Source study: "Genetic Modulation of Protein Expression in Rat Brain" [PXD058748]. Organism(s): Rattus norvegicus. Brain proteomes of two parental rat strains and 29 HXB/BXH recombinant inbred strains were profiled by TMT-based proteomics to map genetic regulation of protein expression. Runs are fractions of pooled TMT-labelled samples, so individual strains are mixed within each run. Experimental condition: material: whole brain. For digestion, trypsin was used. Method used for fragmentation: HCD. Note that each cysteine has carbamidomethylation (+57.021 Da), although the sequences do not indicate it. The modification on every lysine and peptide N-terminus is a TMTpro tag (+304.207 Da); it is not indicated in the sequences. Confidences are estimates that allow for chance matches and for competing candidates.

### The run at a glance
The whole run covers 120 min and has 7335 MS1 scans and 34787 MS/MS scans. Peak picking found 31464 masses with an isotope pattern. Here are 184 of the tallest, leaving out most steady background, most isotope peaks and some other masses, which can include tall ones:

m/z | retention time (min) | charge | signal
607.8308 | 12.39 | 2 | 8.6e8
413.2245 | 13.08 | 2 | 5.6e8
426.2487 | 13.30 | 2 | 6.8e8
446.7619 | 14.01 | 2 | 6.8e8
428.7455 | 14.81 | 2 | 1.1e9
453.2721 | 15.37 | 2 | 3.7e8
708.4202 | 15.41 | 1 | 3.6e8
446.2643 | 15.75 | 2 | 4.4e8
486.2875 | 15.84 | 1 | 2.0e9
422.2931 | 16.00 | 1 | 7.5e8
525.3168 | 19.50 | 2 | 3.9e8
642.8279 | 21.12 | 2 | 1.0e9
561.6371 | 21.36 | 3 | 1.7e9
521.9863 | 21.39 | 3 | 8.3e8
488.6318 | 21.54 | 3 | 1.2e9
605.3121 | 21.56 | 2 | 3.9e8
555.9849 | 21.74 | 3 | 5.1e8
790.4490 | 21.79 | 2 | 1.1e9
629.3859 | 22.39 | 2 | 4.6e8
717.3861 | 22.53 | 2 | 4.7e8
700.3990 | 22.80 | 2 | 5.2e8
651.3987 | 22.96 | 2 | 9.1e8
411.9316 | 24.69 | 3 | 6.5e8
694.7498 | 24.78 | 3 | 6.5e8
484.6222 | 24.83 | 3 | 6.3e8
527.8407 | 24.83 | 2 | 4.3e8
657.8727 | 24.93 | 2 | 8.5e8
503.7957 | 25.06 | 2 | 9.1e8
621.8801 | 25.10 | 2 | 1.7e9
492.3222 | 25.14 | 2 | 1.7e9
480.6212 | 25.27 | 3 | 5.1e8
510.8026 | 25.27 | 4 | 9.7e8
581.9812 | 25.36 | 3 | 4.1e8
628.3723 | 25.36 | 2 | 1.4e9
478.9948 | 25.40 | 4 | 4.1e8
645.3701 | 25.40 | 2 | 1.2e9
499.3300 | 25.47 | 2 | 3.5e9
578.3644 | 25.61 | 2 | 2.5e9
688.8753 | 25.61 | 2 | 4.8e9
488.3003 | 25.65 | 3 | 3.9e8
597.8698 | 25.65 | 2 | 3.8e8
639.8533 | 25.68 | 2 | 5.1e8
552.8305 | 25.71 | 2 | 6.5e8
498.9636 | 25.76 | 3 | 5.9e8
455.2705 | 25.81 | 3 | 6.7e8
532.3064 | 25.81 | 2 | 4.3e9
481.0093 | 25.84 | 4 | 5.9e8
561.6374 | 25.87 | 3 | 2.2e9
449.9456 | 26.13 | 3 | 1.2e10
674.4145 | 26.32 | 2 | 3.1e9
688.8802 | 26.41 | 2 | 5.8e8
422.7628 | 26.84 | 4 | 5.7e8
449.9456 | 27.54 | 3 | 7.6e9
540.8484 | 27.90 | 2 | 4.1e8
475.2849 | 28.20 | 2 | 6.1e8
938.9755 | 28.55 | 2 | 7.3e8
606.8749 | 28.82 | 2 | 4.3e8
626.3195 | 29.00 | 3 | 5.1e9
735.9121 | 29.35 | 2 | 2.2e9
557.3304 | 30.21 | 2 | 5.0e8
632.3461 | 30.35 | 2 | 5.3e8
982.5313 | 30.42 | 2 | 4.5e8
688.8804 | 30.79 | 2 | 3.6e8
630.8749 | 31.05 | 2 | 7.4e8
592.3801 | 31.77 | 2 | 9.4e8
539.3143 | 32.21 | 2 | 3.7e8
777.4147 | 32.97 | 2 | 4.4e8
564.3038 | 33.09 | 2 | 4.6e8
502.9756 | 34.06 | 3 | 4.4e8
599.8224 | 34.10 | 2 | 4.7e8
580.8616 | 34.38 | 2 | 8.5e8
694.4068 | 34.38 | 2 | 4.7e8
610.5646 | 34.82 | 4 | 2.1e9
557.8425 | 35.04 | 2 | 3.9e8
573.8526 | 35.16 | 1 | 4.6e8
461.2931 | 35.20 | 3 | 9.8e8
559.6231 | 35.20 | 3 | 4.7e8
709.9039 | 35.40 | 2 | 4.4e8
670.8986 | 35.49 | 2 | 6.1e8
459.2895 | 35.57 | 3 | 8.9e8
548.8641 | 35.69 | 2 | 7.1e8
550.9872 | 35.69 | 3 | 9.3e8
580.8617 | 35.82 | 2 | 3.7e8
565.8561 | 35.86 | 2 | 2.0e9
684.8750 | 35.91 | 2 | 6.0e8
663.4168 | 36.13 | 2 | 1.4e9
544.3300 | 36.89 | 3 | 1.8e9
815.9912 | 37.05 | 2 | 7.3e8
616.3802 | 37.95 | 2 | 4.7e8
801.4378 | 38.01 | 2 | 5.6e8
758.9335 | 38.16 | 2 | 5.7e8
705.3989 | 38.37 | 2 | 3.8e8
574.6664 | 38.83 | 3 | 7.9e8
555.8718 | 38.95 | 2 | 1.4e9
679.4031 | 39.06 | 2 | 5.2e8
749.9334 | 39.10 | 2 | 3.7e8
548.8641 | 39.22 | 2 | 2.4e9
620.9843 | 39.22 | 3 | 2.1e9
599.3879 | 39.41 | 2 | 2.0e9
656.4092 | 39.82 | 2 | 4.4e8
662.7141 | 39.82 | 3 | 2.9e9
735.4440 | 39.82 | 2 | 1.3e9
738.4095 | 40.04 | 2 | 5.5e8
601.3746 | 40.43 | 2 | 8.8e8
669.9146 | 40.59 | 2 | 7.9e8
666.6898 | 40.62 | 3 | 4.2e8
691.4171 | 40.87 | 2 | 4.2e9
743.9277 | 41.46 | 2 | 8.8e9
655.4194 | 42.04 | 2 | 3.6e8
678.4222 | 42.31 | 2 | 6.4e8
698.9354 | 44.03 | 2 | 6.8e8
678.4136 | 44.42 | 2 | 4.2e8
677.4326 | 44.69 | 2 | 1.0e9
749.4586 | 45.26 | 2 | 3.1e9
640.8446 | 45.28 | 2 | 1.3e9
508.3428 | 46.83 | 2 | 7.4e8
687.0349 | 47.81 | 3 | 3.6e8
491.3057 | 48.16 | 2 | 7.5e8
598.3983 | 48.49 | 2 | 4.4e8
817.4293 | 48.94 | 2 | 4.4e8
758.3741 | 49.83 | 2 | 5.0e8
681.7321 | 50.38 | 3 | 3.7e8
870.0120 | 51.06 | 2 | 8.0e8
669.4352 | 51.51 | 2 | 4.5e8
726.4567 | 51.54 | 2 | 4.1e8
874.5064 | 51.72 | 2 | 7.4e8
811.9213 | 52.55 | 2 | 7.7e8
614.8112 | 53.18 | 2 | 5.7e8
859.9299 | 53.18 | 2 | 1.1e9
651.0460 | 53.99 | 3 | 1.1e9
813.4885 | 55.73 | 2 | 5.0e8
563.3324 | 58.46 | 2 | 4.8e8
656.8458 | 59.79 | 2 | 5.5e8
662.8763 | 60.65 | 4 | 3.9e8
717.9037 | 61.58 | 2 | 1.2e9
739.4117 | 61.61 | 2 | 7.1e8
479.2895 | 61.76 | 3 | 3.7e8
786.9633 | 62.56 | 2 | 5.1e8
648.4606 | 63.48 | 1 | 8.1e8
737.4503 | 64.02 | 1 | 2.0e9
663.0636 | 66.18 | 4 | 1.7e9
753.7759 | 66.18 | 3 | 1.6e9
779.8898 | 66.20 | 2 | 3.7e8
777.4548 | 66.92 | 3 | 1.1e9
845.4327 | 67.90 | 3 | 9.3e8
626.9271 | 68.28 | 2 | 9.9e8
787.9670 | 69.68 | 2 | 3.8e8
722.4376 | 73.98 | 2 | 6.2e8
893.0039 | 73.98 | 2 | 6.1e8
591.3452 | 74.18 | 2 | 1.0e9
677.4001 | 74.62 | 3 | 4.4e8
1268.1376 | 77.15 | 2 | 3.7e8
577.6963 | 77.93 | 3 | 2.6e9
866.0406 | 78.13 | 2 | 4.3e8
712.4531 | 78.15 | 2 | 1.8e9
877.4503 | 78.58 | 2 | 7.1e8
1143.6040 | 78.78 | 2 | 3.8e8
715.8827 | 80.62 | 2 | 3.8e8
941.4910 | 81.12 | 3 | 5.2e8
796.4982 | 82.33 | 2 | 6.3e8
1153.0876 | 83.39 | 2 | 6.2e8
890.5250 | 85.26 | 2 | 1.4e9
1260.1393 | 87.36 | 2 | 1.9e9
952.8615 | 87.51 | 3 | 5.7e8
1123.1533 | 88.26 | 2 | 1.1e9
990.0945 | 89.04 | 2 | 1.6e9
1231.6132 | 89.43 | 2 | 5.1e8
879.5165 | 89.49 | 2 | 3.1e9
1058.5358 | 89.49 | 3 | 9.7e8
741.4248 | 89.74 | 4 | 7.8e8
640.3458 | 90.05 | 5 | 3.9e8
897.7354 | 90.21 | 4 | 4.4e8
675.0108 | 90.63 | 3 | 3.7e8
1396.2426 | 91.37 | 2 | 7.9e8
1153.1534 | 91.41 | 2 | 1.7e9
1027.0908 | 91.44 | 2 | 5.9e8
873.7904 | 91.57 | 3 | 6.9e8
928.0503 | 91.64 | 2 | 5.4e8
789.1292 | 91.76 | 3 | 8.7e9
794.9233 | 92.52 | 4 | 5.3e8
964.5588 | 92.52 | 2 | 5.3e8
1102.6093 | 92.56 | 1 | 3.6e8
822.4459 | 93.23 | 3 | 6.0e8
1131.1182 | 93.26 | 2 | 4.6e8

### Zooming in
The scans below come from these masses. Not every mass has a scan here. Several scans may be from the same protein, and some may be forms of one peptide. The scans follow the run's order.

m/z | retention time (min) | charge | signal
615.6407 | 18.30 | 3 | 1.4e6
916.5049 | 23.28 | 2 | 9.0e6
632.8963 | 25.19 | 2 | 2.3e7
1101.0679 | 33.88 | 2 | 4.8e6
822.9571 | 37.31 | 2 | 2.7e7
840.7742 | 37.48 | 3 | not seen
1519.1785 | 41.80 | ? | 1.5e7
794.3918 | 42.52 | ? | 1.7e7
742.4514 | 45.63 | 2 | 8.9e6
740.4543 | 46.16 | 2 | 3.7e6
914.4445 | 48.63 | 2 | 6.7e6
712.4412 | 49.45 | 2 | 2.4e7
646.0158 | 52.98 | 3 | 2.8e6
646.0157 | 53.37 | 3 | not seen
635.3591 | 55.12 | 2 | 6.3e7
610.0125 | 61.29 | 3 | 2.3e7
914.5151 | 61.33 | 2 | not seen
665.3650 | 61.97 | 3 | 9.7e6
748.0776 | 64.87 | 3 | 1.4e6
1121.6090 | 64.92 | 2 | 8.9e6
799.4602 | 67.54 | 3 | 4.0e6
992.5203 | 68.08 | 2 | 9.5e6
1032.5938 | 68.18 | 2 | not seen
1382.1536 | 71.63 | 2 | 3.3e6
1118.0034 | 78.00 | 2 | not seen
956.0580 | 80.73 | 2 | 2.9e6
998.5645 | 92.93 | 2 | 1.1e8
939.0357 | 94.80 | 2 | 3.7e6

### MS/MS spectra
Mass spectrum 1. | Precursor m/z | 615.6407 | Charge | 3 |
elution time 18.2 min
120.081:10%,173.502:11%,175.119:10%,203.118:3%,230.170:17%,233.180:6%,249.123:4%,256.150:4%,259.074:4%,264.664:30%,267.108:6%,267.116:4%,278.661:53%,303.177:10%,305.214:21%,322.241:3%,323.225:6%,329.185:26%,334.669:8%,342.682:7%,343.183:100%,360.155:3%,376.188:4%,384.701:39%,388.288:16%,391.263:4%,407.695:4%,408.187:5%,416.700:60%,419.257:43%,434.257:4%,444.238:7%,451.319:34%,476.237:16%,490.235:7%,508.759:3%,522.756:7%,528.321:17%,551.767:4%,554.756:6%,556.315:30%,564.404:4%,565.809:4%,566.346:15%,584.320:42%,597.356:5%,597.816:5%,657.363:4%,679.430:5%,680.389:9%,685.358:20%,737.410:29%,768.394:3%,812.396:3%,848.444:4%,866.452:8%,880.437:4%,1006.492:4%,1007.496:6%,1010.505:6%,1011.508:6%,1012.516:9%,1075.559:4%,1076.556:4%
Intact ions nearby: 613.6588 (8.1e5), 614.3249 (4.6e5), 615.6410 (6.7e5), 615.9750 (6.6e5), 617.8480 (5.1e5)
Assignments: 451.319 [y1 +K], 566.346 [y2 +D], 680.389 [y3 +N], 737.410 [y4 +G], 866.452 [y5 +E], 419.257 [b1 +N], 556.315 [b2 +H], 278.661 [b2++], 685.358 [b3 +E], 343.183 [b3++], 416.700 [b4++ +M(ox)], 490.235 [b5++ +F], 554.756 [b6++ +E], 848.444 [y5-H2O], 334.669 [b3-NH3++], 768.394 [b4-CH4SO], 407.695 [b4-H2O++], 408.187 [b4-NH3++], 391.263 [a1], 528.321 [a2], 657.363 [a3], 267.108 [internal-HE], 120.081 [Imm-F], 305.214 [intact tag]
Ranking:
1. NHEM(ox)FEGNDK, high, 99%
Protein: Glutamate receptor 4 (Gria4, P19493)

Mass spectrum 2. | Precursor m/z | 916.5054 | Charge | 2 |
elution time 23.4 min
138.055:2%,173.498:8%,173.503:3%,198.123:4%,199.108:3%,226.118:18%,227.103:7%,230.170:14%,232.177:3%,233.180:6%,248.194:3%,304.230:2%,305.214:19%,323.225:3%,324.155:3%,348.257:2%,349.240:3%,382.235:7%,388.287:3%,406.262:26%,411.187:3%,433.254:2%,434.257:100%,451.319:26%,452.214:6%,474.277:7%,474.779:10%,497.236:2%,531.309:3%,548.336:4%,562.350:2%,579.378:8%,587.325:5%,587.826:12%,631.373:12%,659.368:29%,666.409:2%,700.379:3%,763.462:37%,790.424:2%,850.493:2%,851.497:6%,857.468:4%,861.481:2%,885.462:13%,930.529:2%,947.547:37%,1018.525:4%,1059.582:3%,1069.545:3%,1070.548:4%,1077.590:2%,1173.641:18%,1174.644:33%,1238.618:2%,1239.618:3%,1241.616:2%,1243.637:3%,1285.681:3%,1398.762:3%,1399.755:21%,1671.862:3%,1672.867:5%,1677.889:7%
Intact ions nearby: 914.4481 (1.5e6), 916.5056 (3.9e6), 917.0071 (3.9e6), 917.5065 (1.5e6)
Assignments: 451.319 [y1 +K], 579.378 [y2 +Q], 666.409 [y3 +S], 763.462 [y4 +P], 850.493 [y5 +S], 947.547 [y6 +P], 474.277 [y6++], 1173.641 [y8 +PE], 587.325 [y8++], 1398.762 [y10 +PQ], 434.257 [b1 +E], 531.309 [b2 +P], 659.368 [b3 +Q], 885.462 [b5 +PE], 1069.545 [b7 +PS], 562.350 [y2-NH3], 930.529 [y6-NH3], 406.262 [a1], 631.373 [a3], 857.468 [a5], 198.123 [internal-PQ-CO], 199.108 [internal-PE-CO], 226.118 [internal-PQ], 227.103 [internal-PE], 324.155 [internal-PEP], 411.187 [internal-PEPS], 452.214 [internal-PQPE], 497.236 [internal-PSPSQ], 305.214 [intact tag]
Ranking:
1. EPQPEPSPSQK, high, 99%
Protein: Potassium voltage-gated channel subfamily KQT member 2 (Kcnq2, O88943)

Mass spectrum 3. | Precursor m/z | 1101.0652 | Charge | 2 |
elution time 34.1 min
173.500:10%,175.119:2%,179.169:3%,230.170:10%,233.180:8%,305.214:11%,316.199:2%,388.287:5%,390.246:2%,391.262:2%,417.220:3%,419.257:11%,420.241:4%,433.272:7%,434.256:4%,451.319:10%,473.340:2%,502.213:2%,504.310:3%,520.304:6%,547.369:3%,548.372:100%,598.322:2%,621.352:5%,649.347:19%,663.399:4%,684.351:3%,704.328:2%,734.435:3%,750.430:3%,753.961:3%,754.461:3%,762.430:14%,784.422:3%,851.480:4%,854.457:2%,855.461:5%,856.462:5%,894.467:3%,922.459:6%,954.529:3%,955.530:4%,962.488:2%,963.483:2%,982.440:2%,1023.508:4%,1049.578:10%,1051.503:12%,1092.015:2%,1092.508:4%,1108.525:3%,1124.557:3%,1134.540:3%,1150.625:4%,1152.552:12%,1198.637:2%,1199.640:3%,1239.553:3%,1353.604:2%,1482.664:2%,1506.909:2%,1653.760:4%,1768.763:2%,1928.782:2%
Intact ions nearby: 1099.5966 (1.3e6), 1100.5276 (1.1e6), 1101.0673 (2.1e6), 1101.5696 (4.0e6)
Assignments: 451.319 [y1 +K], 548.372 [y2 +P], 663.399 [y3 +D], 750.430 [y4 +S], 851.480 [y5 +T], 1049.578 [y7 +PT], 1150.625 [y8 +T], 419.257 [b1 +N], 520.304 [b2 +T], 649.347 [b3 +E], 762.430 [b4 +L], 922.459 [b5 +C], 1051.503 [b6 +E], 1152.552 [b7 +T], 1653.760 [b12], 1134.540 [b7-H2O], 391.262 [a1], 621.352 [a3], 734.435 [a4], 894.467 [a5], 1023.508 [a6], 1124.557 [a7], 502.213 [internal-PTTSD], 305.214 [intact tag]
Ranking:
1. NTELCETPTTSDPK, high, 99%
Protein: UBX domain-containing protein 4 (Ubxn4, Q5HZY0)

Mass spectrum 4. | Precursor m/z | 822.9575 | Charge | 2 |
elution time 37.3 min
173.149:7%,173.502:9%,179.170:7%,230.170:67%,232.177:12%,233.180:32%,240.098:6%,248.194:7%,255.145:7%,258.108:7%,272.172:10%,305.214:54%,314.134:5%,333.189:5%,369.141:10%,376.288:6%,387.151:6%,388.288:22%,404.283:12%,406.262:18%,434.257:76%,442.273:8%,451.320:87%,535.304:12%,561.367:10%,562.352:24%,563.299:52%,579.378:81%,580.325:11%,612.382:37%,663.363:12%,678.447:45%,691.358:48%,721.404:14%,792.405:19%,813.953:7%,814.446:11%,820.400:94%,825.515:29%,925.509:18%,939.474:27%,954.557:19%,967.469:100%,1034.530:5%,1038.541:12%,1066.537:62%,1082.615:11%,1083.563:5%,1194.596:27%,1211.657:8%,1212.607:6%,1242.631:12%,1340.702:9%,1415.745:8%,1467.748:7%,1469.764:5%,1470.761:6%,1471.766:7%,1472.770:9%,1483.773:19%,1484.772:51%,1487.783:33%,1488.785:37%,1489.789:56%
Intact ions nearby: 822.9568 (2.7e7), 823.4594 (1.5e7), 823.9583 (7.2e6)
Assignments: 451.320 [y1 +K], 579.378 [y2 +Q], 678.447 [y3 +V], 825.515 [y4 +F], 954.557 [y5 +E], 1082.615 [y6 +Q], 1211.657 [y7 +E], 434.257 [b1 +E], 563.299 [b2 +E], 691.358 [b3 +Q], 820.400 [b4 +E], 967.469 [b5 +F], 1066.537 [b6 +V], 1194.596 [b7 +Q], 561.367 [y2-H2O], 562.352 [y2-NH3], 406.262 [a1], 535.304 [a2], 663.363 [a3], 792.405 [a4], 939.474 [a5], 1038.541 [a6], 813.953 [precursor-H2O++], 814.446 [precursor-NH3++], 240.098 [internal-EQ-H2O], 258.108 [internal-EQ], 369.141 [internal-EQE-H2O], 387.151 [internal-EQE], 305.214 [intact tag]
Ranking:
1. EEQEFVQK, high, 99%
Protein: STE20-like serine/threonine-protein kinase (Slk, O08815)

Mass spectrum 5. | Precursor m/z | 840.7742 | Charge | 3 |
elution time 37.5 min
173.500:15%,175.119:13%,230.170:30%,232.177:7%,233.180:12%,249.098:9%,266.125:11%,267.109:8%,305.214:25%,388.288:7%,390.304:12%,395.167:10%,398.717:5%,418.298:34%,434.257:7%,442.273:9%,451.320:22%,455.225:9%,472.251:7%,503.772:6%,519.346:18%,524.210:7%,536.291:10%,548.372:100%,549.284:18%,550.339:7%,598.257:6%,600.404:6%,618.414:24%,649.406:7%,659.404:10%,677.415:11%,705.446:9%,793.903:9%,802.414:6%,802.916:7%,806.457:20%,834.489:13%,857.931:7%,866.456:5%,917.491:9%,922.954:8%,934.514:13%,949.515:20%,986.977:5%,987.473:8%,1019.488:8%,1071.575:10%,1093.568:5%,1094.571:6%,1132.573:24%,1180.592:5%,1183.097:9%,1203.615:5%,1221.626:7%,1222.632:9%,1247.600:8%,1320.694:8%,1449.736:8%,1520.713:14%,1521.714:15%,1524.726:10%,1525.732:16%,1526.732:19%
Assignments: 451.320 [y1 +K], 548.372 [y2 +P], 677.415 [y3 +E], 806.457 [y4 +E], 934.514 [y5 +Q], 1071.575 [y6 +H], 536.291 [y6++], 418.298 [b1 +L], 519.346 [b2 +T], 618.414 [b3 +V], 705.446 [b4 +S], 834.489 [b5 +E], 949.515 [b6 +D], 1093.568 [b8 +GS], 1221.626 [b9 +Q], 1320.694 [b10 +V], 1449.736 [b11 +E], 793.903 [b12++ +H], 857.931 [b13++ +Q], 986.977 [b15++ +EE], 659.404 [y3-H2O], 917.491 [y5-NH3], 600.404 [b3-H2O], 1203.615 [b9-H2O], 390.304 [a1], 249.098 [internal-EH-H2O], 266.125 [internal-HQ], 267.109 [internal-EH], 395.167 [internal-EHQ], 524.210 [internal-EHQE], 305.214 [intact tag], 987.473 [b15++ iso1], 1094.571 [b8 iso1], 1222.632 [b9 iso1]
Ranking:
1. LTVSEDGSQVEHQEEPK, high, 99%
Protein: Probable RNA polymerase II nuclear localization protein SLC7A6OS (Slc7a6os, A6IYW4)
Likely co-fragmented peptide: EDLGFSGQAPAER [z=2] - 175.119 [y1], 472.251 [y4], 549.284 [b2], 866.456 [b5], 1019.488 [y10], 1132.573 [y11], 1247.600 [y12]

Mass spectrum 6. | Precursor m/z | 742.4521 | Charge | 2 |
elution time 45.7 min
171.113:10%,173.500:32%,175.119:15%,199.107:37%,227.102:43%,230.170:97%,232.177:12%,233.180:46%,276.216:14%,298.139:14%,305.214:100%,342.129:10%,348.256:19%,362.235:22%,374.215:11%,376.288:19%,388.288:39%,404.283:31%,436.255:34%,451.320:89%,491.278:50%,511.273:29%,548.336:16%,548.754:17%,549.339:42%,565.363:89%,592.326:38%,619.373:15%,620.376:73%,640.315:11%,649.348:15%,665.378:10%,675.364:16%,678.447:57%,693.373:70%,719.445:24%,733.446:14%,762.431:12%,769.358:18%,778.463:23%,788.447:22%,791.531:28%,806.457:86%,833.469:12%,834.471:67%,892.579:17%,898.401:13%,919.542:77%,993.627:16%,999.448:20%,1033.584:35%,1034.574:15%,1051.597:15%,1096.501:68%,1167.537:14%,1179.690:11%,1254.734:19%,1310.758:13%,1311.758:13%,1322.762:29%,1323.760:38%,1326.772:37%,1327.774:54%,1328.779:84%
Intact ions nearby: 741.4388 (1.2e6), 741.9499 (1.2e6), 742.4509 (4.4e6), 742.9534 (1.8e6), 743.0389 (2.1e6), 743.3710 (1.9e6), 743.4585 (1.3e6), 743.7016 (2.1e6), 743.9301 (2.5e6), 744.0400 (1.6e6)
Assignments: 451.320 [y1 +K], 565.363 [y2 +N], 678.447 [y3 +L], 791.531 [y4 +L], 892.579 [y5 +T], 993.627 [y6 +T], 362.235 [b1 +G], 491.278 [b2 +E], 592.326 [b3 +T], 693.373 [b4 +T], 806.457 [b5 +L], 919.542 [b6 +L], 1033.584 [b7 +N], 548.336 [y2-NH3], 675.364 [b4-H2O], 788.447 [b5-H2O], 665.378 [a4], 778.463 [a5], 733.446 [precursor-H2O++], 305.214 [intact tag]
Ranking:
1. GETTLLNK, high, 99%
Protein: Vascular cell adhesion protein 1 (Vcam1, P29534)
Likely co-fragmented peptide: MLAVDPEAPTEEEHAQR [z=3] - 175.119 [y1], 374.215 [y3], 511.273 [y4], 549.339 [b2], 620.376 [b3], 640.315 [y5], 719.445 [b4], 769.358 [y6], 834.471 [b5], 898.401 [y7], 999.448 [y8], 1096.501 [y9], 1167.537 [y10]

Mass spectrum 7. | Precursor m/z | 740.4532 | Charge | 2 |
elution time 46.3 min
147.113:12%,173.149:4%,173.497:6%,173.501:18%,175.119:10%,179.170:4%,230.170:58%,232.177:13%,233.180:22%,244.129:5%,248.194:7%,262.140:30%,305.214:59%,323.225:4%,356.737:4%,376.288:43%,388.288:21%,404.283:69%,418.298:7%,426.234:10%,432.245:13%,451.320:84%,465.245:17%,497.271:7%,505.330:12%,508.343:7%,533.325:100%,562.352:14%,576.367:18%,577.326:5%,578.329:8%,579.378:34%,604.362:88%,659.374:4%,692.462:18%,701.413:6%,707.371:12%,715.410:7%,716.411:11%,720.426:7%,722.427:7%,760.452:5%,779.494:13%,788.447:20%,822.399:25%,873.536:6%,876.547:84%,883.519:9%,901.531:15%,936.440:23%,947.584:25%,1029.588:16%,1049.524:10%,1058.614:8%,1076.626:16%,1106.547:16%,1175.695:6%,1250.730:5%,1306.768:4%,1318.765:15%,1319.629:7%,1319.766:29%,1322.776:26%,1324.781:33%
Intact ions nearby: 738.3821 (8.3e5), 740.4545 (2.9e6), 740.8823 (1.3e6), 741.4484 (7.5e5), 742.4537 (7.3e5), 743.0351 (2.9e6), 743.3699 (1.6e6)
Assignments: 451.320 [y1 +K], 579.378 [y2 +Q], 692.462 [y3 +L], 779.494 [y4 +S], 876.547 [y5 +P], 947.584 [y6 +A], 1076.626 [y7 +E], 404.283 [b1 +V], 533.325 [b2 +E], 604.362 [b3 +A], 701.413 [b4 +P], 788.447 [b5 +S], 901.531 [b6 +L], 1029.588 [b7 +Q], 562.352 [y2-NH3], 1058.614 [y7-H2O], 883.519 [b6-H2O], 376.288 [a1], 505.330 [a2], 576.367 [a3], 760.452 [a5], 873.536 [a6], 426.234 [internal-PSLQ], 305.214 [intact tag]
Ranking:
1. VEAPSLQK, high, 99%
Protein: G protein-regulated inducer of neurite outgrowth 1 (Gprin1, A0A8I6AJM0)

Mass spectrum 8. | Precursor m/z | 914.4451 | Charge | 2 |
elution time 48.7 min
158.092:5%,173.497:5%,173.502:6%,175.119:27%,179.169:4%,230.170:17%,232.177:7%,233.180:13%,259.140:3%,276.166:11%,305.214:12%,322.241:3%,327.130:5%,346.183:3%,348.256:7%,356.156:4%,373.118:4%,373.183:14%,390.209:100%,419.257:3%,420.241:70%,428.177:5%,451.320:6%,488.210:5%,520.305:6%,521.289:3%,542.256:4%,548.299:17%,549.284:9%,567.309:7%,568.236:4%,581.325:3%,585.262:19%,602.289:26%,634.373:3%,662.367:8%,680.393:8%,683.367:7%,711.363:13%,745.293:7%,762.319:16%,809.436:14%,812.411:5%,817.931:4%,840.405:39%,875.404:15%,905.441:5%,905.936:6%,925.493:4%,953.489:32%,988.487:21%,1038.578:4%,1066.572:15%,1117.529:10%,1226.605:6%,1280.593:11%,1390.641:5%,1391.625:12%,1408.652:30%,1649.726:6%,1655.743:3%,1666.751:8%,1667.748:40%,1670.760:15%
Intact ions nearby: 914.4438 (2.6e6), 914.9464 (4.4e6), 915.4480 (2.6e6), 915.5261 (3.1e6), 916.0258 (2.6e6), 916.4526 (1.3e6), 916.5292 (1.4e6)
Assignments: 175.119 [y1 +R], 276.166 [y2 +T], 390.209 [y3 +N], 602.289 [y5 +PD], 762.319 [y6 +C], 875.404 [y7 +L], 988.487 [y8 +L], 1117.529 [y9 +E], 1280.593 [y10 +Y], 1408.652 [y11 +Q], 420.241 [b1 +D], 548.299 [b2 +Q], 711.363 [b3 +Y], 840.405 [b4 +E], 953.489 [b5 +L], 1066.572 [b6 +L], 1226.605 [b7 +C], 158.092 [y1-NH3], 259.140 [y2-NH3], 373.183 [y3-NH3], 488.210 [y4-NH3], 585.262 [y5-NH3], 745.293 [y6-NH3], 1390.641 [y11-H2O], 1391.625 [y11-NH3], 520.305 [a2], 683.367 [a3], 812.411 [a4], 925.493 [a5], 1038.578 [a6], 905.441 [precursor-H2O++], 905.936 [precursor-NH3++], 327.130 [internal-PDN], 373.118 [internal-CPD], 428.177 [internal-PDNT], 305.214 [intact tag]
Ranking:
1. DQYELLCPDNTR, high, 99%
Protein: Inhibitor of carbonic anhydrase (Inhca, A0ABK0LXQ3)

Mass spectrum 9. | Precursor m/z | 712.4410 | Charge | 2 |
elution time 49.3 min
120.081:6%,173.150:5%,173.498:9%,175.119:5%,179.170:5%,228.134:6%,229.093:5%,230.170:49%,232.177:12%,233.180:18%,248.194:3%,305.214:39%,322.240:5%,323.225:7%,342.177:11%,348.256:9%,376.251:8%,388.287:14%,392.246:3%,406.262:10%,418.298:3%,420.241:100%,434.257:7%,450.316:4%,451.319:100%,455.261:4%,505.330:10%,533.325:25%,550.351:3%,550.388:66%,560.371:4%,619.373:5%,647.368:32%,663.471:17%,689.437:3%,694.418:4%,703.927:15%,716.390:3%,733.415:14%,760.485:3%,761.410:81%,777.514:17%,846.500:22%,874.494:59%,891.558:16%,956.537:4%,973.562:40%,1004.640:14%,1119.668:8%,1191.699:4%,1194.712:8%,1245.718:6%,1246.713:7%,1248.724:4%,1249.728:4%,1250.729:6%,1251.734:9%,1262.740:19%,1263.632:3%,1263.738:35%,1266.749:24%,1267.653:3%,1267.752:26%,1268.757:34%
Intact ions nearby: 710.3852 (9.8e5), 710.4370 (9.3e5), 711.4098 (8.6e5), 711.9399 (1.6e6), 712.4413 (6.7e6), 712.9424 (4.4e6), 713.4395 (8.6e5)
Assignments: 451.319 [y1 +K], 550.388 [y2 +V], 663.471 [y3 +I], 777.514 [y4 +N], 891.558 [y5 +N], 1004.640 [y6 +I], 420.241 [b1 +D], 533.325 [b2 +I], 647.368 [b3 +N], 761.410 [b4 +N], 874.494 [b5 +I], 973.562 [b6 +V], 760.485 [y4-NH3], 956.537 [b6-NH3], 392.246 [a1], 505.330 [a2], 619.373 [a3], 733.415 [a4], 846.500 [a5], 703.927 [precursor-NH3++], 228.134 [internal-IN], 229.093 [internal-NN], 342.177 [internal-INN], 455.261 [internal-INNI], 305.214 [intact tag]
Ranking:
1. DINNIVK, low, 50%
2. DLNNIVK, low, 50%
I/L variants: identical fragment masses.
Protein: Mitogen-activated protein kinase 14 (Mapk14, P70618)

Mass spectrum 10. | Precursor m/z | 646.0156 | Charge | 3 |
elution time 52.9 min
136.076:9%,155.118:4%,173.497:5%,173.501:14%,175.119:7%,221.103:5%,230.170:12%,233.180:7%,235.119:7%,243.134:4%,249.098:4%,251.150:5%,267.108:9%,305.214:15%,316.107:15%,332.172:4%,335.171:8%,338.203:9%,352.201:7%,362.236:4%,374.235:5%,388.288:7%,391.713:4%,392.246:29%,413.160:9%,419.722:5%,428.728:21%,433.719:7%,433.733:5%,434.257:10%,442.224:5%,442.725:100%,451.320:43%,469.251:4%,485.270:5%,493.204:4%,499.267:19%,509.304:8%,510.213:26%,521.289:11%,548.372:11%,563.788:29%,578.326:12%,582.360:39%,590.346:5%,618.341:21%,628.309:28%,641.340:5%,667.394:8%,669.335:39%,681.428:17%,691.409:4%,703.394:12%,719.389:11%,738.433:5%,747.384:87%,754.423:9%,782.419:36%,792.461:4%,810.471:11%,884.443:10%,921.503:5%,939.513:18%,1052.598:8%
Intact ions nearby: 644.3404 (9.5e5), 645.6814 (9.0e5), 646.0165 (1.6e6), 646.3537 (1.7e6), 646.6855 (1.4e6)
Assignments: 451.320 [y1 +K], 582.360 [y2 +M], 681.428 [y3 +V], 810.471 [y4 +E], 939.513 [y5 +E], 1052.598 [y6 +L], 392.246 [b1 +S], 618.341 [b3 +PE], 747.384 [b4 +E], 884.443 [b5 +H], 442.725 [b5++], 499.267 [b6++ +L], 563.788 [b7++ +E], 628.309 [b8++ +E], 792.461 [y4-H2O], 921.503 [y5-H2O], 433.719 [b5-H2O++], 590.346 [a3], 719.389 [a4], 243.134 [internal-LE], 249.098 [internal-EH-H2O], 251.150 [internal-HL], 267.108 [internal-EH], 493.204 [internal-PEEH], 305.214 [intact tag]
Ranking:
1. SPEEHLEEVMK, high, 99%
Protein: Tyrosine-protein kinase BAZ1B (Baz1b, A6J0E2)

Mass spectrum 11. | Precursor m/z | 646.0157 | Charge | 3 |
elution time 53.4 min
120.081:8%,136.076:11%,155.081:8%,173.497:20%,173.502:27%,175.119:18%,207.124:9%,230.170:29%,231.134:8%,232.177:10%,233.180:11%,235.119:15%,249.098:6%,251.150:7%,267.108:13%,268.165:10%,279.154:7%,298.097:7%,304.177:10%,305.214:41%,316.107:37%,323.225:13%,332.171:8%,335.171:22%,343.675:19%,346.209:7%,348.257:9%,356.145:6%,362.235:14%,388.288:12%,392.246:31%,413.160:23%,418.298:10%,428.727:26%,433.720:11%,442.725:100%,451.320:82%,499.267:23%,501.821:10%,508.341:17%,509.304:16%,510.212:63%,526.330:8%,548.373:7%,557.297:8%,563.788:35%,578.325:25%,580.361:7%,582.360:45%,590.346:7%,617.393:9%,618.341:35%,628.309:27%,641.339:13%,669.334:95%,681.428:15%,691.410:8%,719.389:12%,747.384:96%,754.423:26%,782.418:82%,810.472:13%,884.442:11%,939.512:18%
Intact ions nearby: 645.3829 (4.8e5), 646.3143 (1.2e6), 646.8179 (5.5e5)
Same precursor as scan 10 and at about the same time. Shared peaks include scan 10's b6++, b7++, b8++, y1, y2, y3, y4 and y5.
Assignments: 451.320 [y1 +K], 582.360 [y2 +M], 681.428 [y3 +V], 810.472 [y4 +E], 939.512 [y5 +E], 392.246 [b1 +S], 618.341 [b3 +PE], 747.384 [b4 +E], 884.442 [b5 +H], 442.725 [b5++], 499.267 [b6++ +L], 563.788 [b7++ +E], 628.309 [b8++ +E], 433.720 [b5-H2O++], 590.346 [a3], 719.389 [a4], 356.145 [internal-PEE], 305.214 [intact tag]
Ranking:
1. SPEEHLEEVMK, high, 99%
Protein: Tyrosine-protein kinase BAZ1B (Baz1b, A6J0E2)

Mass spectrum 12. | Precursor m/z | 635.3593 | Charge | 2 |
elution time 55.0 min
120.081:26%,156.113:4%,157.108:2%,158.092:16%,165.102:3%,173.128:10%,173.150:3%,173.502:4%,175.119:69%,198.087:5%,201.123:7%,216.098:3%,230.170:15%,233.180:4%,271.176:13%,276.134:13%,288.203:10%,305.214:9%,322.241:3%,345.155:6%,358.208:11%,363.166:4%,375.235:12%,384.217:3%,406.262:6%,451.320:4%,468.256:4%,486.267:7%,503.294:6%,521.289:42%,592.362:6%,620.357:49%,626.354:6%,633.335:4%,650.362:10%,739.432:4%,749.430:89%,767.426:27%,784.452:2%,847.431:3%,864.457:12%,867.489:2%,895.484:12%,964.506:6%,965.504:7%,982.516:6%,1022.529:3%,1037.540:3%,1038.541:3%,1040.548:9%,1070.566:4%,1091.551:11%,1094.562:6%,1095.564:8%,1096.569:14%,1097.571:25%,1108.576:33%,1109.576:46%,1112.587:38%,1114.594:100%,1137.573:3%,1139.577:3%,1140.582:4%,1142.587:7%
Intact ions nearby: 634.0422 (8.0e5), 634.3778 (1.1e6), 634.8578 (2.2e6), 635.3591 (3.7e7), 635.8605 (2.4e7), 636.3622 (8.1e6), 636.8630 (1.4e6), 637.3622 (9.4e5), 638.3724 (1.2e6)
Assignments: 175.119 [y1 +R], 288.203 [y2 +L], 375.235 [y3 +S], 503.294 [y4 +Q], 650.362 [y5 +F], 749.430 [y6 +V], 864.457 [y7 +D], 406.262 [b1 +T], 521.289 [b2 +D], 620.357 [b3 +V], 767.426 [b4 +F], 895.484 [b5 +Q], 982.516 [b6 +S], 157.108 [y1-H2O], 158.092 [y1-NH3], 271.176 [y2-NH3], 358.208 [y3-NH3], 486.267 [y4-NH3], 633.335 [y5-NH3], 847.431 [y7-NH3], 964.506 [b6-H2O], 592.362 [a3], 739.432 [a4], 867.489 [a5], 626.354 [precursor-H2O++], 173.128 [internal-SL-CO], 198.087 [internal-QS-H2O], 201.123 [internal-SL], 216.098 [internal-QS], 276.134 [internal-FQ], 345.155 [internal-FQS-H2O], 363.166 [internal-FQS], 120.081 [Imm-F], 305.214 [intact tag], 965.504 [b6-H2O iso1]
Ranking:
1. TDVFQSLR, high, 99%
Protein: Cytoplasmic FMR1-interacting protein (Cyfip2, A0A0G2JT63)

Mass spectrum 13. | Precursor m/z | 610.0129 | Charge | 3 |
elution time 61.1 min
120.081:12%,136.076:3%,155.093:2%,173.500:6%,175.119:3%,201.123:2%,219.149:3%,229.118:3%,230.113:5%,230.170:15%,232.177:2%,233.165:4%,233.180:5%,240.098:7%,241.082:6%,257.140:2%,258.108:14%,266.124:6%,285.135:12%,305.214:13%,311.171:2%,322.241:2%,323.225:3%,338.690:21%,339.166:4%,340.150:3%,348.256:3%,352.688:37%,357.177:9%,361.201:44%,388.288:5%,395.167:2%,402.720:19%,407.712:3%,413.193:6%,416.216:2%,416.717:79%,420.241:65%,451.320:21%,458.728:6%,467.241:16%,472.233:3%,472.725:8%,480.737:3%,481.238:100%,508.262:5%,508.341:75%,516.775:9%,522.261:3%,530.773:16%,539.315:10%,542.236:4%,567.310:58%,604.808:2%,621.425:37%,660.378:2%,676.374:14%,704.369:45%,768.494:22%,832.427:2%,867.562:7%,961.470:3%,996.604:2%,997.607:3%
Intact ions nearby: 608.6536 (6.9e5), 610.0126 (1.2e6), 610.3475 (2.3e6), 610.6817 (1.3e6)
Assignments: 451.320 [y1 +K], 508.341 [y2 +G], 621.425 [y3 +L], 768.494 [y4 +F], 867.562 [y5 +V], 996.604 [y6 +E], 420.241 [b1 +D], 567.310 [b2 +F], 704.369 [b3 +H], 352.688 [b3++], 832.427 [b4 +Q], 416.717 [b4++], 961.470 [b5 +E], 481.238 [b5++], 530.773 [b6++ +V], 407.712 [b4-H2O++], 472.233 [b5-H2O++], 472.725 [b5-NH3++], 522.261 [b6-NH3++], 539.315 [a2], 676.374 [a3], 201.123 [internal-EV-CO], 229.118 [internal-EV], 230.113 [internal-QE-CO], 240.098 [internal-QE-H2O], 257.140 [internal-FH-CO], 258.108 [internal-QE], 266.124 [internal-HQ], 285.135 [internal-FH], 339.166 [internal-QEV-H2O], 357.177 [internal-QEV], 395.167 [internal-HQE], 413.193 [internal-FHQ], 542.236 [internal-FHQE], 120.081 [Imm-F], 305.214 [intact tag], 997.607 [y6 iso1]
Ranking:
1. DFHQEVFLGK, high, 99%
Protein: 45 kDa calcium-binding protein (Sdf4, Q91ZS3)

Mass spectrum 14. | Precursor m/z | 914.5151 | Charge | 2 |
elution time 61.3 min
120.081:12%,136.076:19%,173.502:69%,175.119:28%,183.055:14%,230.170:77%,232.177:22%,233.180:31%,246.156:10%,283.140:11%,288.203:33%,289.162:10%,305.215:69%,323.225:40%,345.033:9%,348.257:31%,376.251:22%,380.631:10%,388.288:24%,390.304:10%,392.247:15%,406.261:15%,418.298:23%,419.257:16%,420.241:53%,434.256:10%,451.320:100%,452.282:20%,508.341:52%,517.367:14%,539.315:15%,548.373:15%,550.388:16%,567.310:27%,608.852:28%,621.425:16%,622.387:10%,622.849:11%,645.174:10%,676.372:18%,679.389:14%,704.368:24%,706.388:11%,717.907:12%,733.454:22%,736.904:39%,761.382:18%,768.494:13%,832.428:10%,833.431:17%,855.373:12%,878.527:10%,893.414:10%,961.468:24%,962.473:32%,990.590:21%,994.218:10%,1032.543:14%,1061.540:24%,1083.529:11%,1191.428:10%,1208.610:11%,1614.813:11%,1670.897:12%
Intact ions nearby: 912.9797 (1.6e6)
The same neutral mass as scan 13, in a different charge state and at about the same time. Recurring here: scan 13's b2, b3, b4, b5, y1, y2, y3 and y4.
Assignments: 451.320 [y1 +K], 508.341 [y2 +G], 621.425 [y3 +L], 768.494 [y4 +F], 420.241 [b1 +D], 567.310 [b2 +F], 704.368 [b3 +H], 832.428 [b4 +Q], 961.468 [b5 +E], 622.849 [y8-NH3++], 392.247 [a1], 539.315 [a2], 676.372 [a3], 120.081 [Imm-F], 305.215 [intact tag]
Ranking:
1. DFHQEVFLGK, high, 99%
Protein: 45 kDa calcium-binding protein (Sdf4, Q91ZS3)

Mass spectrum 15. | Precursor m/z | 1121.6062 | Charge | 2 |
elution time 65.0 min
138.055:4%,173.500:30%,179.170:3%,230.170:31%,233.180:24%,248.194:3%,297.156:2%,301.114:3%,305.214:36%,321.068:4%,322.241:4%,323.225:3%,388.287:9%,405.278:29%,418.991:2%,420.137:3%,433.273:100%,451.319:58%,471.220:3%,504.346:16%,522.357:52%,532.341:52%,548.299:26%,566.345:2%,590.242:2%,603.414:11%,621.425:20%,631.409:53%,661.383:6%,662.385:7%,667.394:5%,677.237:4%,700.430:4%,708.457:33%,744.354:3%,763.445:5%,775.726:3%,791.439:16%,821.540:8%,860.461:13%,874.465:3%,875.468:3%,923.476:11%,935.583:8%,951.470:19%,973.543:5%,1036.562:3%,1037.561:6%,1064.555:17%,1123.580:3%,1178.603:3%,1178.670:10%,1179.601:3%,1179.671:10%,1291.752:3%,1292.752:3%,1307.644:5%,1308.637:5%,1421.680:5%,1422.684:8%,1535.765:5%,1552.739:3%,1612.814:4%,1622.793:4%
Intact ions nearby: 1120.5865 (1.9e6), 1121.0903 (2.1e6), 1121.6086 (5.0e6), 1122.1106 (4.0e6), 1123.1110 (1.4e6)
Assignments: 451.319 [y1 +K], 522.357 [y2 +A], 621.425 [y3 +V], 708.457 [y4 +S], 821.540 [y5 +L], 935.583 [y6 +N], 1178.670 [y9 +GGE], 1291.752 [y10 +I], 433.273 [b1 +Q], 532.341 [b2 +V], 631.409 [b3 +V], 791.439 [b4 +C], 951.470 [b5 +C], 1064.555 [b6 +I], 1178.603 [b8 +GG], 1307.644 [b9 +E], 1421.680 [b10 +N], 405.278 [a1], 504.346 [a2], 603.414 [a3], 763.445 [a4], 923.476 [a5], 1036.562 [a6], 301.114 [internal-GEN], 321.068 [internal-CC], 420.137 [internal-VCC], 305.214 [intact tag], 1179.601 [b8 iso1], 1179.671 [y9 iso1], 1292.752 [y10 iso1], 1308.637 [b9 iso1], 1422.684 [b10 iso1]
Ranking:
1. QVVCCIGGENLSVAK, high, 99%
Protein: 26S proteasome non-ATPase regulatory subunit 5 (Psmd5, G3V8G2)

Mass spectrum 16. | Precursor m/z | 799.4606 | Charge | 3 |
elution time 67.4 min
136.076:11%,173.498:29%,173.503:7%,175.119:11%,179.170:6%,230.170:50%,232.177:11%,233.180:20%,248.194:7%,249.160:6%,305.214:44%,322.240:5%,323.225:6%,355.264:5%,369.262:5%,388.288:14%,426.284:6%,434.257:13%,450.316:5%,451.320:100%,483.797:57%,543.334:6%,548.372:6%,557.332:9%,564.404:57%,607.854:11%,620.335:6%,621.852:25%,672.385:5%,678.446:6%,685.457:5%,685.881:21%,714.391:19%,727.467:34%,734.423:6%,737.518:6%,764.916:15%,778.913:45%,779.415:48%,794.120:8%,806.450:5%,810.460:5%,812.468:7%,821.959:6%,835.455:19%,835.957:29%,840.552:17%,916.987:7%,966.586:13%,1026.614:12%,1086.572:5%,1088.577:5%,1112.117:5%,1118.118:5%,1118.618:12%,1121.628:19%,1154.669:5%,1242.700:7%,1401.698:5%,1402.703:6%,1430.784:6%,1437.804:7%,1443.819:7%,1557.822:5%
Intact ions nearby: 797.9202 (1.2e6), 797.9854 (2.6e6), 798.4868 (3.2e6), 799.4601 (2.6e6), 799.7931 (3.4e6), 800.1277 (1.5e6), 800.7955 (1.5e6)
Assignments: 451.320 [y1 +K], 564.404 [y2 +L], 727.467 [y3 +Y], 840.552 [y4 +L], 1026.614 [y6 +GE], 1154.669 [y7 +Q], 1430.784 [y9 +FE], 737.518 [b1 +K], 369.262 [b1++], 426.284 [b2++ +N], 966.586 [b3 +D], 483.797 [b3++], 557.332 [b4++ +F], 1242.700 [b5 +E], 621.852 [b5++], 685.881 [b6++ +Q], 714.391 [b7++ +G], 778.913 [b8++ +E], 835.455 [b9++ +L], 916.987 [b10++ +Y], 136.076 [Imm-Y], 305.214 [intact tag], 779.415 [b8++ iso1], 835.957 [b9++ iso1]
Ranking:
1. KNDFEQGELYLK, high, 99%
Protein: Serine beta-lactamase-like protein LACTB, mitochondrial (Lactb, D3ZFJ6)

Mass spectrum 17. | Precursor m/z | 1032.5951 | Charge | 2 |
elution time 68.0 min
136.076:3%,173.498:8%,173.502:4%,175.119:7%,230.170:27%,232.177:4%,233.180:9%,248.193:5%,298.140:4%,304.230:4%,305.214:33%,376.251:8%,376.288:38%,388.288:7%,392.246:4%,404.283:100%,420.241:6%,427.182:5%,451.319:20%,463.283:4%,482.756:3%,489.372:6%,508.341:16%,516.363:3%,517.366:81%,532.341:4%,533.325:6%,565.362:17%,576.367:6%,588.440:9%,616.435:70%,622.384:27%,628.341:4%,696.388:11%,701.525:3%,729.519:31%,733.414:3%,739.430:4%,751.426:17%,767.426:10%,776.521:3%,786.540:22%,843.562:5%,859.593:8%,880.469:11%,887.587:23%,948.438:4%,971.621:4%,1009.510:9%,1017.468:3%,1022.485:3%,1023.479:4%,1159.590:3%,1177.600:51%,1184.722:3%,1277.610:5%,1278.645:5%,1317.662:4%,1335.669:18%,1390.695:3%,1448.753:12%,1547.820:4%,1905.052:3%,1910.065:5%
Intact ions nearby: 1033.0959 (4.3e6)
Assignments: 451.319 [y1 +K], 508.341 [y2 +G], 565.362 [y3 +G], 622.384 [y4 +G], 751.426 [y5 +E], 880.469 [y6 +E], 1009.510 [y7 +E], 1177.600 [y9 +PA], 1278.645 [y10 +T], 1335.669 [y11 +G], 1448.753 [y12 +L], 1547.820 [y13 +V], 404.283 [b1 +V], 517.366 [b2 +I], 616.435 [b3 +V], 729.519 [b4 +L], 786.540 [b5 +G], 887.587 [b6 +T], 1184.722 [b9 +PAE], 733.414 [y5-H2O], 1159.590 [y9-H2O], 1317.662 [y11-H2O], 376.288 [a1], 489.372 [a2], 588.440 [a3], 701.525 [a4], 859.593 [a6], 298.140 [internal-PAE], 427.182 [internal-PAEE], 305.214 [intact tag]
Ranking:
1. VIVLGTPAEEEGGGK, high, 99%
Protein: Xaa-Arg dipeptidase (Pm20d2, D4AAB5)

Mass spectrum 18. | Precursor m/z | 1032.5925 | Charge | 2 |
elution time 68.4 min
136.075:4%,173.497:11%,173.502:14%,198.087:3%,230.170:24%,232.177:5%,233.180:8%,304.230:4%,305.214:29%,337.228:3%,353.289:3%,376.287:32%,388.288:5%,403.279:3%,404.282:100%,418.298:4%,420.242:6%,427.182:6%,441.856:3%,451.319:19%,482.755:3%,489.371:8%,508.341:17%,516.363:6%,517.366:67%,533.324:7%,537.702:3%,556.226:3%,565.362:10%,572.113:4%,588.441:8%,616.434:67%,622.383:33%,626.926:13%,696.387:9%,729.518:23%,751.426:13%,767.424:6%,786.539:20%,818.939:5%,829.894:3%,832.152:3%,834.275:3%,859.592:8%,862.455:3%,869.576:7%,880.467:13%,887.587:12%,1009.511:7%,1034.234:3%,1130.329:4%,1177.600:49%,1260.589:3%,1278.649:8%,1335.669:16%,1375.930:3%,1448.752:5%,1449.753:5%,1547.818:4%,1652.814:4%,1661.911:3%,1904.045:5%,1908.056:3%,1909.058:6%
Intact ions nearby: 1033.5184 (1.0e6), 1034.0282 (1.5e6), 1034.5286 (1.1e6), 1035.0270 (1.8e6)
Same precursor as scan 17 and at about the same time. Shared peaks include scan 17's y5, y6, y7, y9, y10, y11, y12 and y13.
Assignments: 451.319 [y1 +K], 508.341 [y2 +G], 565.362 [y3 +G], 622.383 [y4 +G], 751.426 [y5 +E], 880.467 [y6 +E], 1009.511 [y7 +E], 1177.600 [y9 +PA], 1278.649 [y10 +T], 1335.669 [y11 +G], 1448.752 [y12 +L], 1547.818 [y13 +V], 404.282 [b1 +V], 517.366 [b2 +I], 616.434 [b3 +V], 729.518 [b4 +L], 786.539 [b5 +G], 887.587 [b6 +T], 862.455 [y6-H2O], 869.576 [b6-H2O], 376.287 [a1], 489.371 [a2], 588.441 [a3], 859.592 [a6], 427.182 [internal-PAEE], 556.226 [internal-PAEEE], 305.214 [intact tag], 1449.753 [y12 iso1]
Ranking:
1. VIVLGTPAEEEGGGK, high, 99%
Protein: Xaa-Arg dipeptidase (Pm20d2, D4AAB5)

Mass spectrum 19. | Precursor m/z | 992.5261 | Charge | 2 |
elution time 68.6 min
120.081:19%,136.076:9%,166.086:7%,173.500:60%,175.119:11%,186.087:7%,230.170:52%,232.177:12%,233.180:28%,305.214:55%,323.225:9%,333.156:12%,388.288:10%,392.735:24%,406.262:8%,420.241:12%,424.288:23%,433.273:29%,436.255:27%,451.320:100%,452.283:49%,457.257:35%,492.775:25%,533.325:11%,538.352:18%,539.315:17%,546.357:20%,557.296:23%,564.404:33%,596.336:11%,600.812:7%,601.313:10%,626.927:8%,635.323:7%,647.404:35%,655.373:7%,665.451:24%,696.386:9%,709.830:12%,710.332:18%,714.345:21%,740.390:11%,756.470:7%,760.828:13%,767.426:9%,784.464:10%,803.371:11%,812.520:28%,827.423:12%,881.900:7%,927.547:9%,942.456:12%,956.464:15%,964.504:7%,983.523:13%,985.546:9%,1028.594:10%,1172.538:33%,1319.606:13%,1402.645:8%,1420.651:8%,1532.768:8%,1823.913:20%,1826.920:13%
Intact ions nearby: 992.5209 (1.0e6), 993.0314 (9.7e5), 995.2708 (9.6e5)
Assignments: 451.320 [y1 +K], 564.404 [y2 +L], 665.451 [y3 +T], 812.520 [y4 +F], 927.547 [y5 +D], 1028.594 [y6 +T], 1532.768 [y12], 452.283 [b1 +F], 539.315 [b2 +S], 596.336 [b3 +G], 740.390 [b5 +SG], 827.423 [b6 +S], 956.464 [b7 +E], 1172.538 [b9 +TD], 1319.606 [b10 +F], 1420.651 [b11 +T], 1402.645 [b11-H2O], 424.288 [a1], 983.523 [precursor-H2O++], 120.081 [Imm-F], 305.214 [intact tag]
Ranking:
1. FSGSGSETDFTLK, high, 99%
Protein: Ig-like domain-containing protein (ENSRNOG00000070192, A0A8I5ZY02)

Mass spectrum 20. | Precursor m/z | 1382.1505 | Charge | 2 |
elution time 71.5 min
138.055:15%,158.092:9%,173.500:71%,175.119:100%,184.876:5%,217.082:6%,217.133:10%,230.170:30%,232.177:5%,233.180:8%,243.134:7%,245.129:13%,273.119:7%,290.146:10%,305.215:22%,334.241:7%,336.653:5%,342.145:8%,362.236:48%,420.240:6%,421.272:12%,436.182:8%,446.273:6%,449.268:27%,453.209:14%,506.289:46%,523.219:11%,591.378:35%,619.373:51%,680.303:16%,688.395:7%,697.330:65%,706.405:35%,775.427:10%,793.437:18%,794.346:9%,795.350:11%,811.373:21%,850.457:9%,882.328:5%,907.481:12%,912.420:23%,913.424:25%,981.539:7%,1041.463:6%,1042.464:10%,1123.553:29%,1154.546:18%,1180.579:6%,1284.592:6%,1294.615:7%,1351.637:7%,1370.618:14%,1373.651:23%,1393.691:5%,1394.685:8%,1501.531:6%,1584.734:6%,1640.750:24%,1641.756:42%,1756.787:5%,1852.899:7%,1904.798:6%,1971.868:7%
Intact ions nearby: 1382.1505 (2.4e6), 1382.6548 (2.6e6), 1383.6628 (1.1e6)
Assignments: 175.119 [y1 +R], 290.146 [y2 +D], 453.209 [y3 +Y], 697.330 [y5 +PF], 811.373 [y6 +N], 912.420 [y7 +T], 1041.463 [y8 +E], 1154.546 [y9 +L], 1370.618 [y11 +SE], 1640.750 [y15], 362.236 [b1 +G], 449.268 [b2 +S], 506.289 [b3 +G], 619.373 [b4 +L], 706.405 [b5 +S], 793.437 [b6 +S], 850.457 [b7 +G], 907.481 [b8 +G], 1123.553 [b10 +TD], 1180.579 [b11 +G], 1294.615 [b13 +GG], 1393.691 [b14 +V], 158.092 [y1-NH3], 273.119 [y2-NH3], 436.182 [y3-NH3], 680.303 [y5-NH3], 794.346 [y6-NH3], 688.395 [b5-H2O], 775.427 [b6-H2O], 334.241 [a1], 421.272 [a2], 591.378 [a4], 1373.651 [precursor-NH3++], 217.082 [internal-TD], 217.133 [internal-PF-CO], 243.134 [internal-EL], 245.129 [internal-PF], 523.219 [internal-PFYD], 305.215 [intact tag], 913.424 [y7 iso1], 1394.685 [b14 iso1], 1641.756 [y15 iso1]
Ranking:
1. GSGLSSGGTDGGGVSELETNPFYDR, high, 99%
Protein: ATP synthase mitochondrial F1 complex assembly factor 1 (Predicted), isoform CRA_a (Atpaf1, A6JZ48)

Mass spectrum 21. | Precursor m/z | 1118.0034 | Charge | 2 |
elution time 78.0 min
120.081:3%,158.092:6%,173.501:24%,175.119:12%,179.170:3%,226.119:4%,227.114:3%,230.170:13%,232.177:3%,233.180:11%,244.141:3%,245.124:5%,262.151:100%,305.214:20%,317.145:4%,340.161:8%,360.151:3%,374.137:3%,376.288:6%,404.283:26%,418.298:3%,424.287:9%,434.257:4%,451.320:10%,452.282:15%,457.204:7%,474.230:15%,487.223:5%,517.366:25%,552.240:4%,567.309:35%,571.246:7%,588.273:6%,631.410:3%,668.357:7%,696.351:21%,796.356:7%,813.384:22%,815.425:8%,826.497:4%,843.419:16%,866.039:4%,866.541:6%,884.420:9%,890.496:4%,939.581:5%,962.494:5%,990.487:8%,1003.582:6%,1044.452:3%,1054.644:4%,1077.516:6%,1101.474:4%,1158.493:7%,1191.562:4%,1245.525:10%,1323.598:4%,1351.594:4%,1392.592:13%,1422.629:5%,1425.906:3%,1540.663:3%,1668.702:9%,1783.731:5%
Assignments: 175.119 [y1 +R], 262.151 [y2 +S], 474.230 [y4 +PD], 588.273 [y5 +N], 813.384 [y8 +PGA], 884.420 [y9 +A], 1044.452 [y10 +C], 1101.474 [y11 +G], 1158.493 [y12 +G], 1245.525 [y13 +S], 1392.592 [y14 +F], 1668.702 [y16 +EF], 1783.731 [y17 +D], 452.282 [b1 +F], 567.309 [b2 +D], 696.351 [b3 +E], 843.419 [b4 +F], 990.487 [b5 +F], 1077.516 [b6 +S], 1191.562 [b8 +GG], 1351.594 [b9 +C], 1422.629 [b10 +A], 158.092 [y1-NH3], 244.141 [y2-H2O], 245.124 [y2-NH3], 360.151 [y3-NH3], 457.204 [y4-NH3], 571.246 [y5-NH3], 796.356 [y8-NH3], 424.287 [a1], 668.357 [a3], 815.425 [a4], 962.494 [a5], 1323.598 [a9], 226.119 [internal-APG], 340.161 [internal-PGAN], 552.240 [internal-PGANPD], 120.081 [Imm-F], 305.214 [intact tag]
Ranking:
1. FDEFFSGGCAPGANPDSR, high, 99%
Protein: Inhibitor of carbonic anhydrase (Inhca, A0ABK0LXQ3)

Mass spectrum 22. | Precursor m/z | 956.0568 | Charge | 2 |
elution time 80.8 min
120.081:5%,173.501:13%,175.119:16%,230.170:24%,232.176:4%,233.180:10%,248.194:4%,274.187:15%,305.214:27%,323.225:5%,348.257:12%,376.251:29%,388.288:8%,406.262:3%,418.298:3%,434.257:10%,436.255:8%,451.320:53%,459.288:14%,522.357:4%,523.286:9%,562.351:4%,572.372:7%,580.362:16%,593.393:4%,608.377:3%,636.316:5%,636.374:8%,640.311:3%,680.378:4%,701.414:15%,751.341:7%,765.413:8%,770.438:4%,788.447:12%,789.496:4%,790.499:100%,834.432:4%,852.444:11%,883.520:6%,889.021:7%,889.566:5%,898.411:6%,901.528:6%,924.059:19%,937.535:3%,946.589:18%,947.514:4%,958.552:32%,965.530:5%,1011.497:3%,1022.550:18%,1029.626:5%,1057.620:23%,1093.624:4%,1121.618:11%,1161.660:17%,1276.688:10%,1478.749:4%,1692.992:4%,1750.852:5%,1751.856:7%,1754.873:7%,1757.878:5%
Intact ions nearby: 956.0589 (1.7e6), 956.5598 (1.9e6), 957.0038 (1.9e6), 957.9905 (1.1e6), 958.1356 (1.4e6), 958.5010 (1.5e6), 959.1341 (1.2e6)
Assignments: 451.320 [y1 +K], 580.362 [y2 +E], 790.499 [y4 +PL], 889.566 [y5 +V], 946.589 [y6 +G], 376.251 [b1 +A], 523.286 [b2 +M(ox)], 636.374 [b3 +L], 765.413 [b4 +E], 852.444 [b5 +S], 965.530 [b6 +I], 1022.550 [b7 +G], 1121.618 [b8 +V], 562.351 [y2-H2O], 459.288 [b2-CH4SO], 572.372 [b3-CH4SO], 701.414 [b4-CH4SO], 788.447 [b5-CH4SO], 834.432 [b5-H2O], 901.528 [b6-CH4SO], 947.514 [b6-H2O], 958.552 [b7-CH4SO], 1057.620 [b8-CH4SO], 348.257 [a1], 608.377 [a3], 937.535 [a6], 1093.624 [a8], 924.059 [precursor-CH4SO++], 305.214 [intact tag]
Ranking:
1. AM(ox)LESIGVPLEK, high, 99%
Protein: Tyrosine--tRNA ligase, cytoplasmic (Yars1, Q4KM49)

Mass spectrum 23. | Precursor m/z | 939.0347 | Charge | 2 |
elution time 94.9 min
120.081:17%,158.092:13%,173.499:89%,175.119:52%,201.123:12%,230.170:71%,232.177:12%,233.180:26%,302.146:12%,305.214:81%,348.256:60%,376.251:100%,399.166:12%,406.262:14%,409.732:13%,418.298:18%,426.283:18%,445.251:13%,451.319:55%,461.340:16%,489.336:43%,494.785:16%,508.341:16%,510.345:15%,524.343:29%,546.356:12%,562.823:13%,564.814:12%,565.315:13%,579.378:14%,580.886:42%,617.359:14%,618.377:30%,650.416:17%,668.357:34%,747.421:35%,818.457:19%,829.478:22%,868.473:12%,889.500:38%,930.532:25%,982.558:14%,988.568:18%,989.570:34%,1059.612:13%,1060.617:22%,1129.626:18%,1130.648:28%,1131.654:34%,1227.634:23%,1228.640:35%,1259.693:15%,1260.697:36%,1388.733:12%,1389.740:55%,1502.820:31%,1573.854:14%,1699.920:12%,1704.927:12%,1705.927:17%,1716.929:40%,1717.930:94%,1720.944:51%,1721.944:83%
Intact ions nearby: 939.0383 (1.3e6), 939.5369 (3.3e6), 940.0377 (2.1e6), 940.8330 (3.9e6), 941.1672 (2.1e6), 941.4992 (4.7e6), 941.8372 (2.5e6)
Assignments: 175.119 [y1 +R], 1059.612 [y11], 1130.648 [y12 +A], 1259.693 [y13 +E], 1388.733 [y14 +E], 376.251 [b1 +A], 489.336 [b2 +L], 618.377 [b3 +E], 747.421 [b4 +E], 818.457 [b5 +A], 889.500 [b6 +A], 988.568 [b7 +V], 158.092 [y1-NH3], 302.146 [y3-NH3], 348.256 [a1], 461.340 [a2], 930.532 [precursor-NH3++], 305.214 [intact tag], 1131.654 [y12 iso1]
Ranking:
1. ALEEAAVTGVLSLSGR, high, 99%
Protein: Leucine rich repeats and calponin homology domain containing 3 (Lrch3, D3ZWD1)

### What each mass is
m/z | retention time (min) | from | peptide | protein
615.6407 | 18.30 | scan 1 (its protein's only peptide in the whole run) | NHEM(ox)FEGNDK | Gria4 (rests on one peptide)
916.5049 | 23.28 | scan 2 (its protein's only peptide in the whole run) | EPQPEPSPSQK | Kcnq2 (rests on one peptide)
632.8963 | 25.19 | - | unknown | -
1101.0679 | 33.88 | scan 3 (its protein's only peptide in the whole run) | NTELCETPTTSDPK | Ubxn4 (rests on one peptide)
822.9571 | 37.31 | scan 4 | EEQEFVQK | Slk
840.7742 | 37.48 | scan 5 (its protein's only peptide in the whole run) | LTVSEDGSQVEHQEEPK | Slc7a6os (rests on one peptide)
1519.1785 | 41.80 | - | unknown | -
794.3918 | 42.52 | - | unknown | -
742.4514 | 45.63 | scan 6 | GETTLLNK | Vcam1
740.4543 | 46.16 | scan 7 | VEAPSLQK | Gprin1
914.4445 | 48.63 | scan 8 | DQYELLCPDNTR | Inhca
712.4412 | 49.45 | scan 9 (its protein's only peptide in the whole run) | DINNIVK (I or L uncertain) | Mapk14 (rests on one peptide)
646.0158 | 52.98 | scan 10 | SPEEHLEEVMK | Baz1b
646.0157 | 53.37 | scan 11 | SPEEHLEEVMK | Baz1b
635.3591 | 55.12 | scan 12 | TDVFQSLR | Cyfip2
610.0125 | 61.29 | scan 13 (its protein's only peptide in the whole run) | DFHQEVFLGK | Sdf4 (rests on one peptide)
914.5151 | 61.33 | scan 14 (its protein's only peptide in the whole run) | DFHQEVFLGK | Sdf4 (rests on one peptide)
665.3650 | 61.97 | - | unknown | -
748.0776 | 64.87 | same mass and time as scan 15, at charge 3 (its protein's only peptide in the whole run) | QVVCCIGGENLSVAK | Psmd5 (rests on one peptide)
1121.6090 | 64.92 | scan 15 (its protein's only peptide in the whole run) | QVVCCIGGENLSVAK | Psmd5 (rests on one peptide)
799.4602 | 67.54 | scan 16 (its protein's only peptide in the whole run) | KNDFEQGELYLK | Lactb (rests on one peptide)
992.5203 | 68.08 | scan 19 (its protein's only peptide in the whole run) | FSGSGSETDFTLK | Ig-like domain-containing protein (A0A8I5ZY02) (rests on one peptide)
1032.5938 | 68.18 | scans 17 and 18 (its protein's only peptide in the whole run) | VIVLGTPAEEEGGGK | Pm20d2 (rests on one peptide)
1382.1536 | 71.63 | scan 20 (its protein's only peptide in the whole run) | GSGLSSGGTDGGGVSELETNPFYDR | Atpaf1 (rests on one peptide)
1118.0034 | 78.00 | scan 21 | FDEFFSGGCAPGANPDSR | Inhca
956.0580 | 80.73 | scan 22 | AM(ox)LESIGVPLEK | Yars1
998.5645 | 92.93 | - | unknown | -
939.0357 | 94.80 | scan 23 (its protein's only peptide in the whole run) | ALEEAAVTGVLSLSGR | Lrch3 (rests on one peptide)

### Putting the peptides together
- Scans 8 and 21: 2 peptides of Inhibitor of carbonic anhydrase (Inhca, A0ABK0LXQ3). These scans cover residues 348-359 and 604-621 of its 808 residues.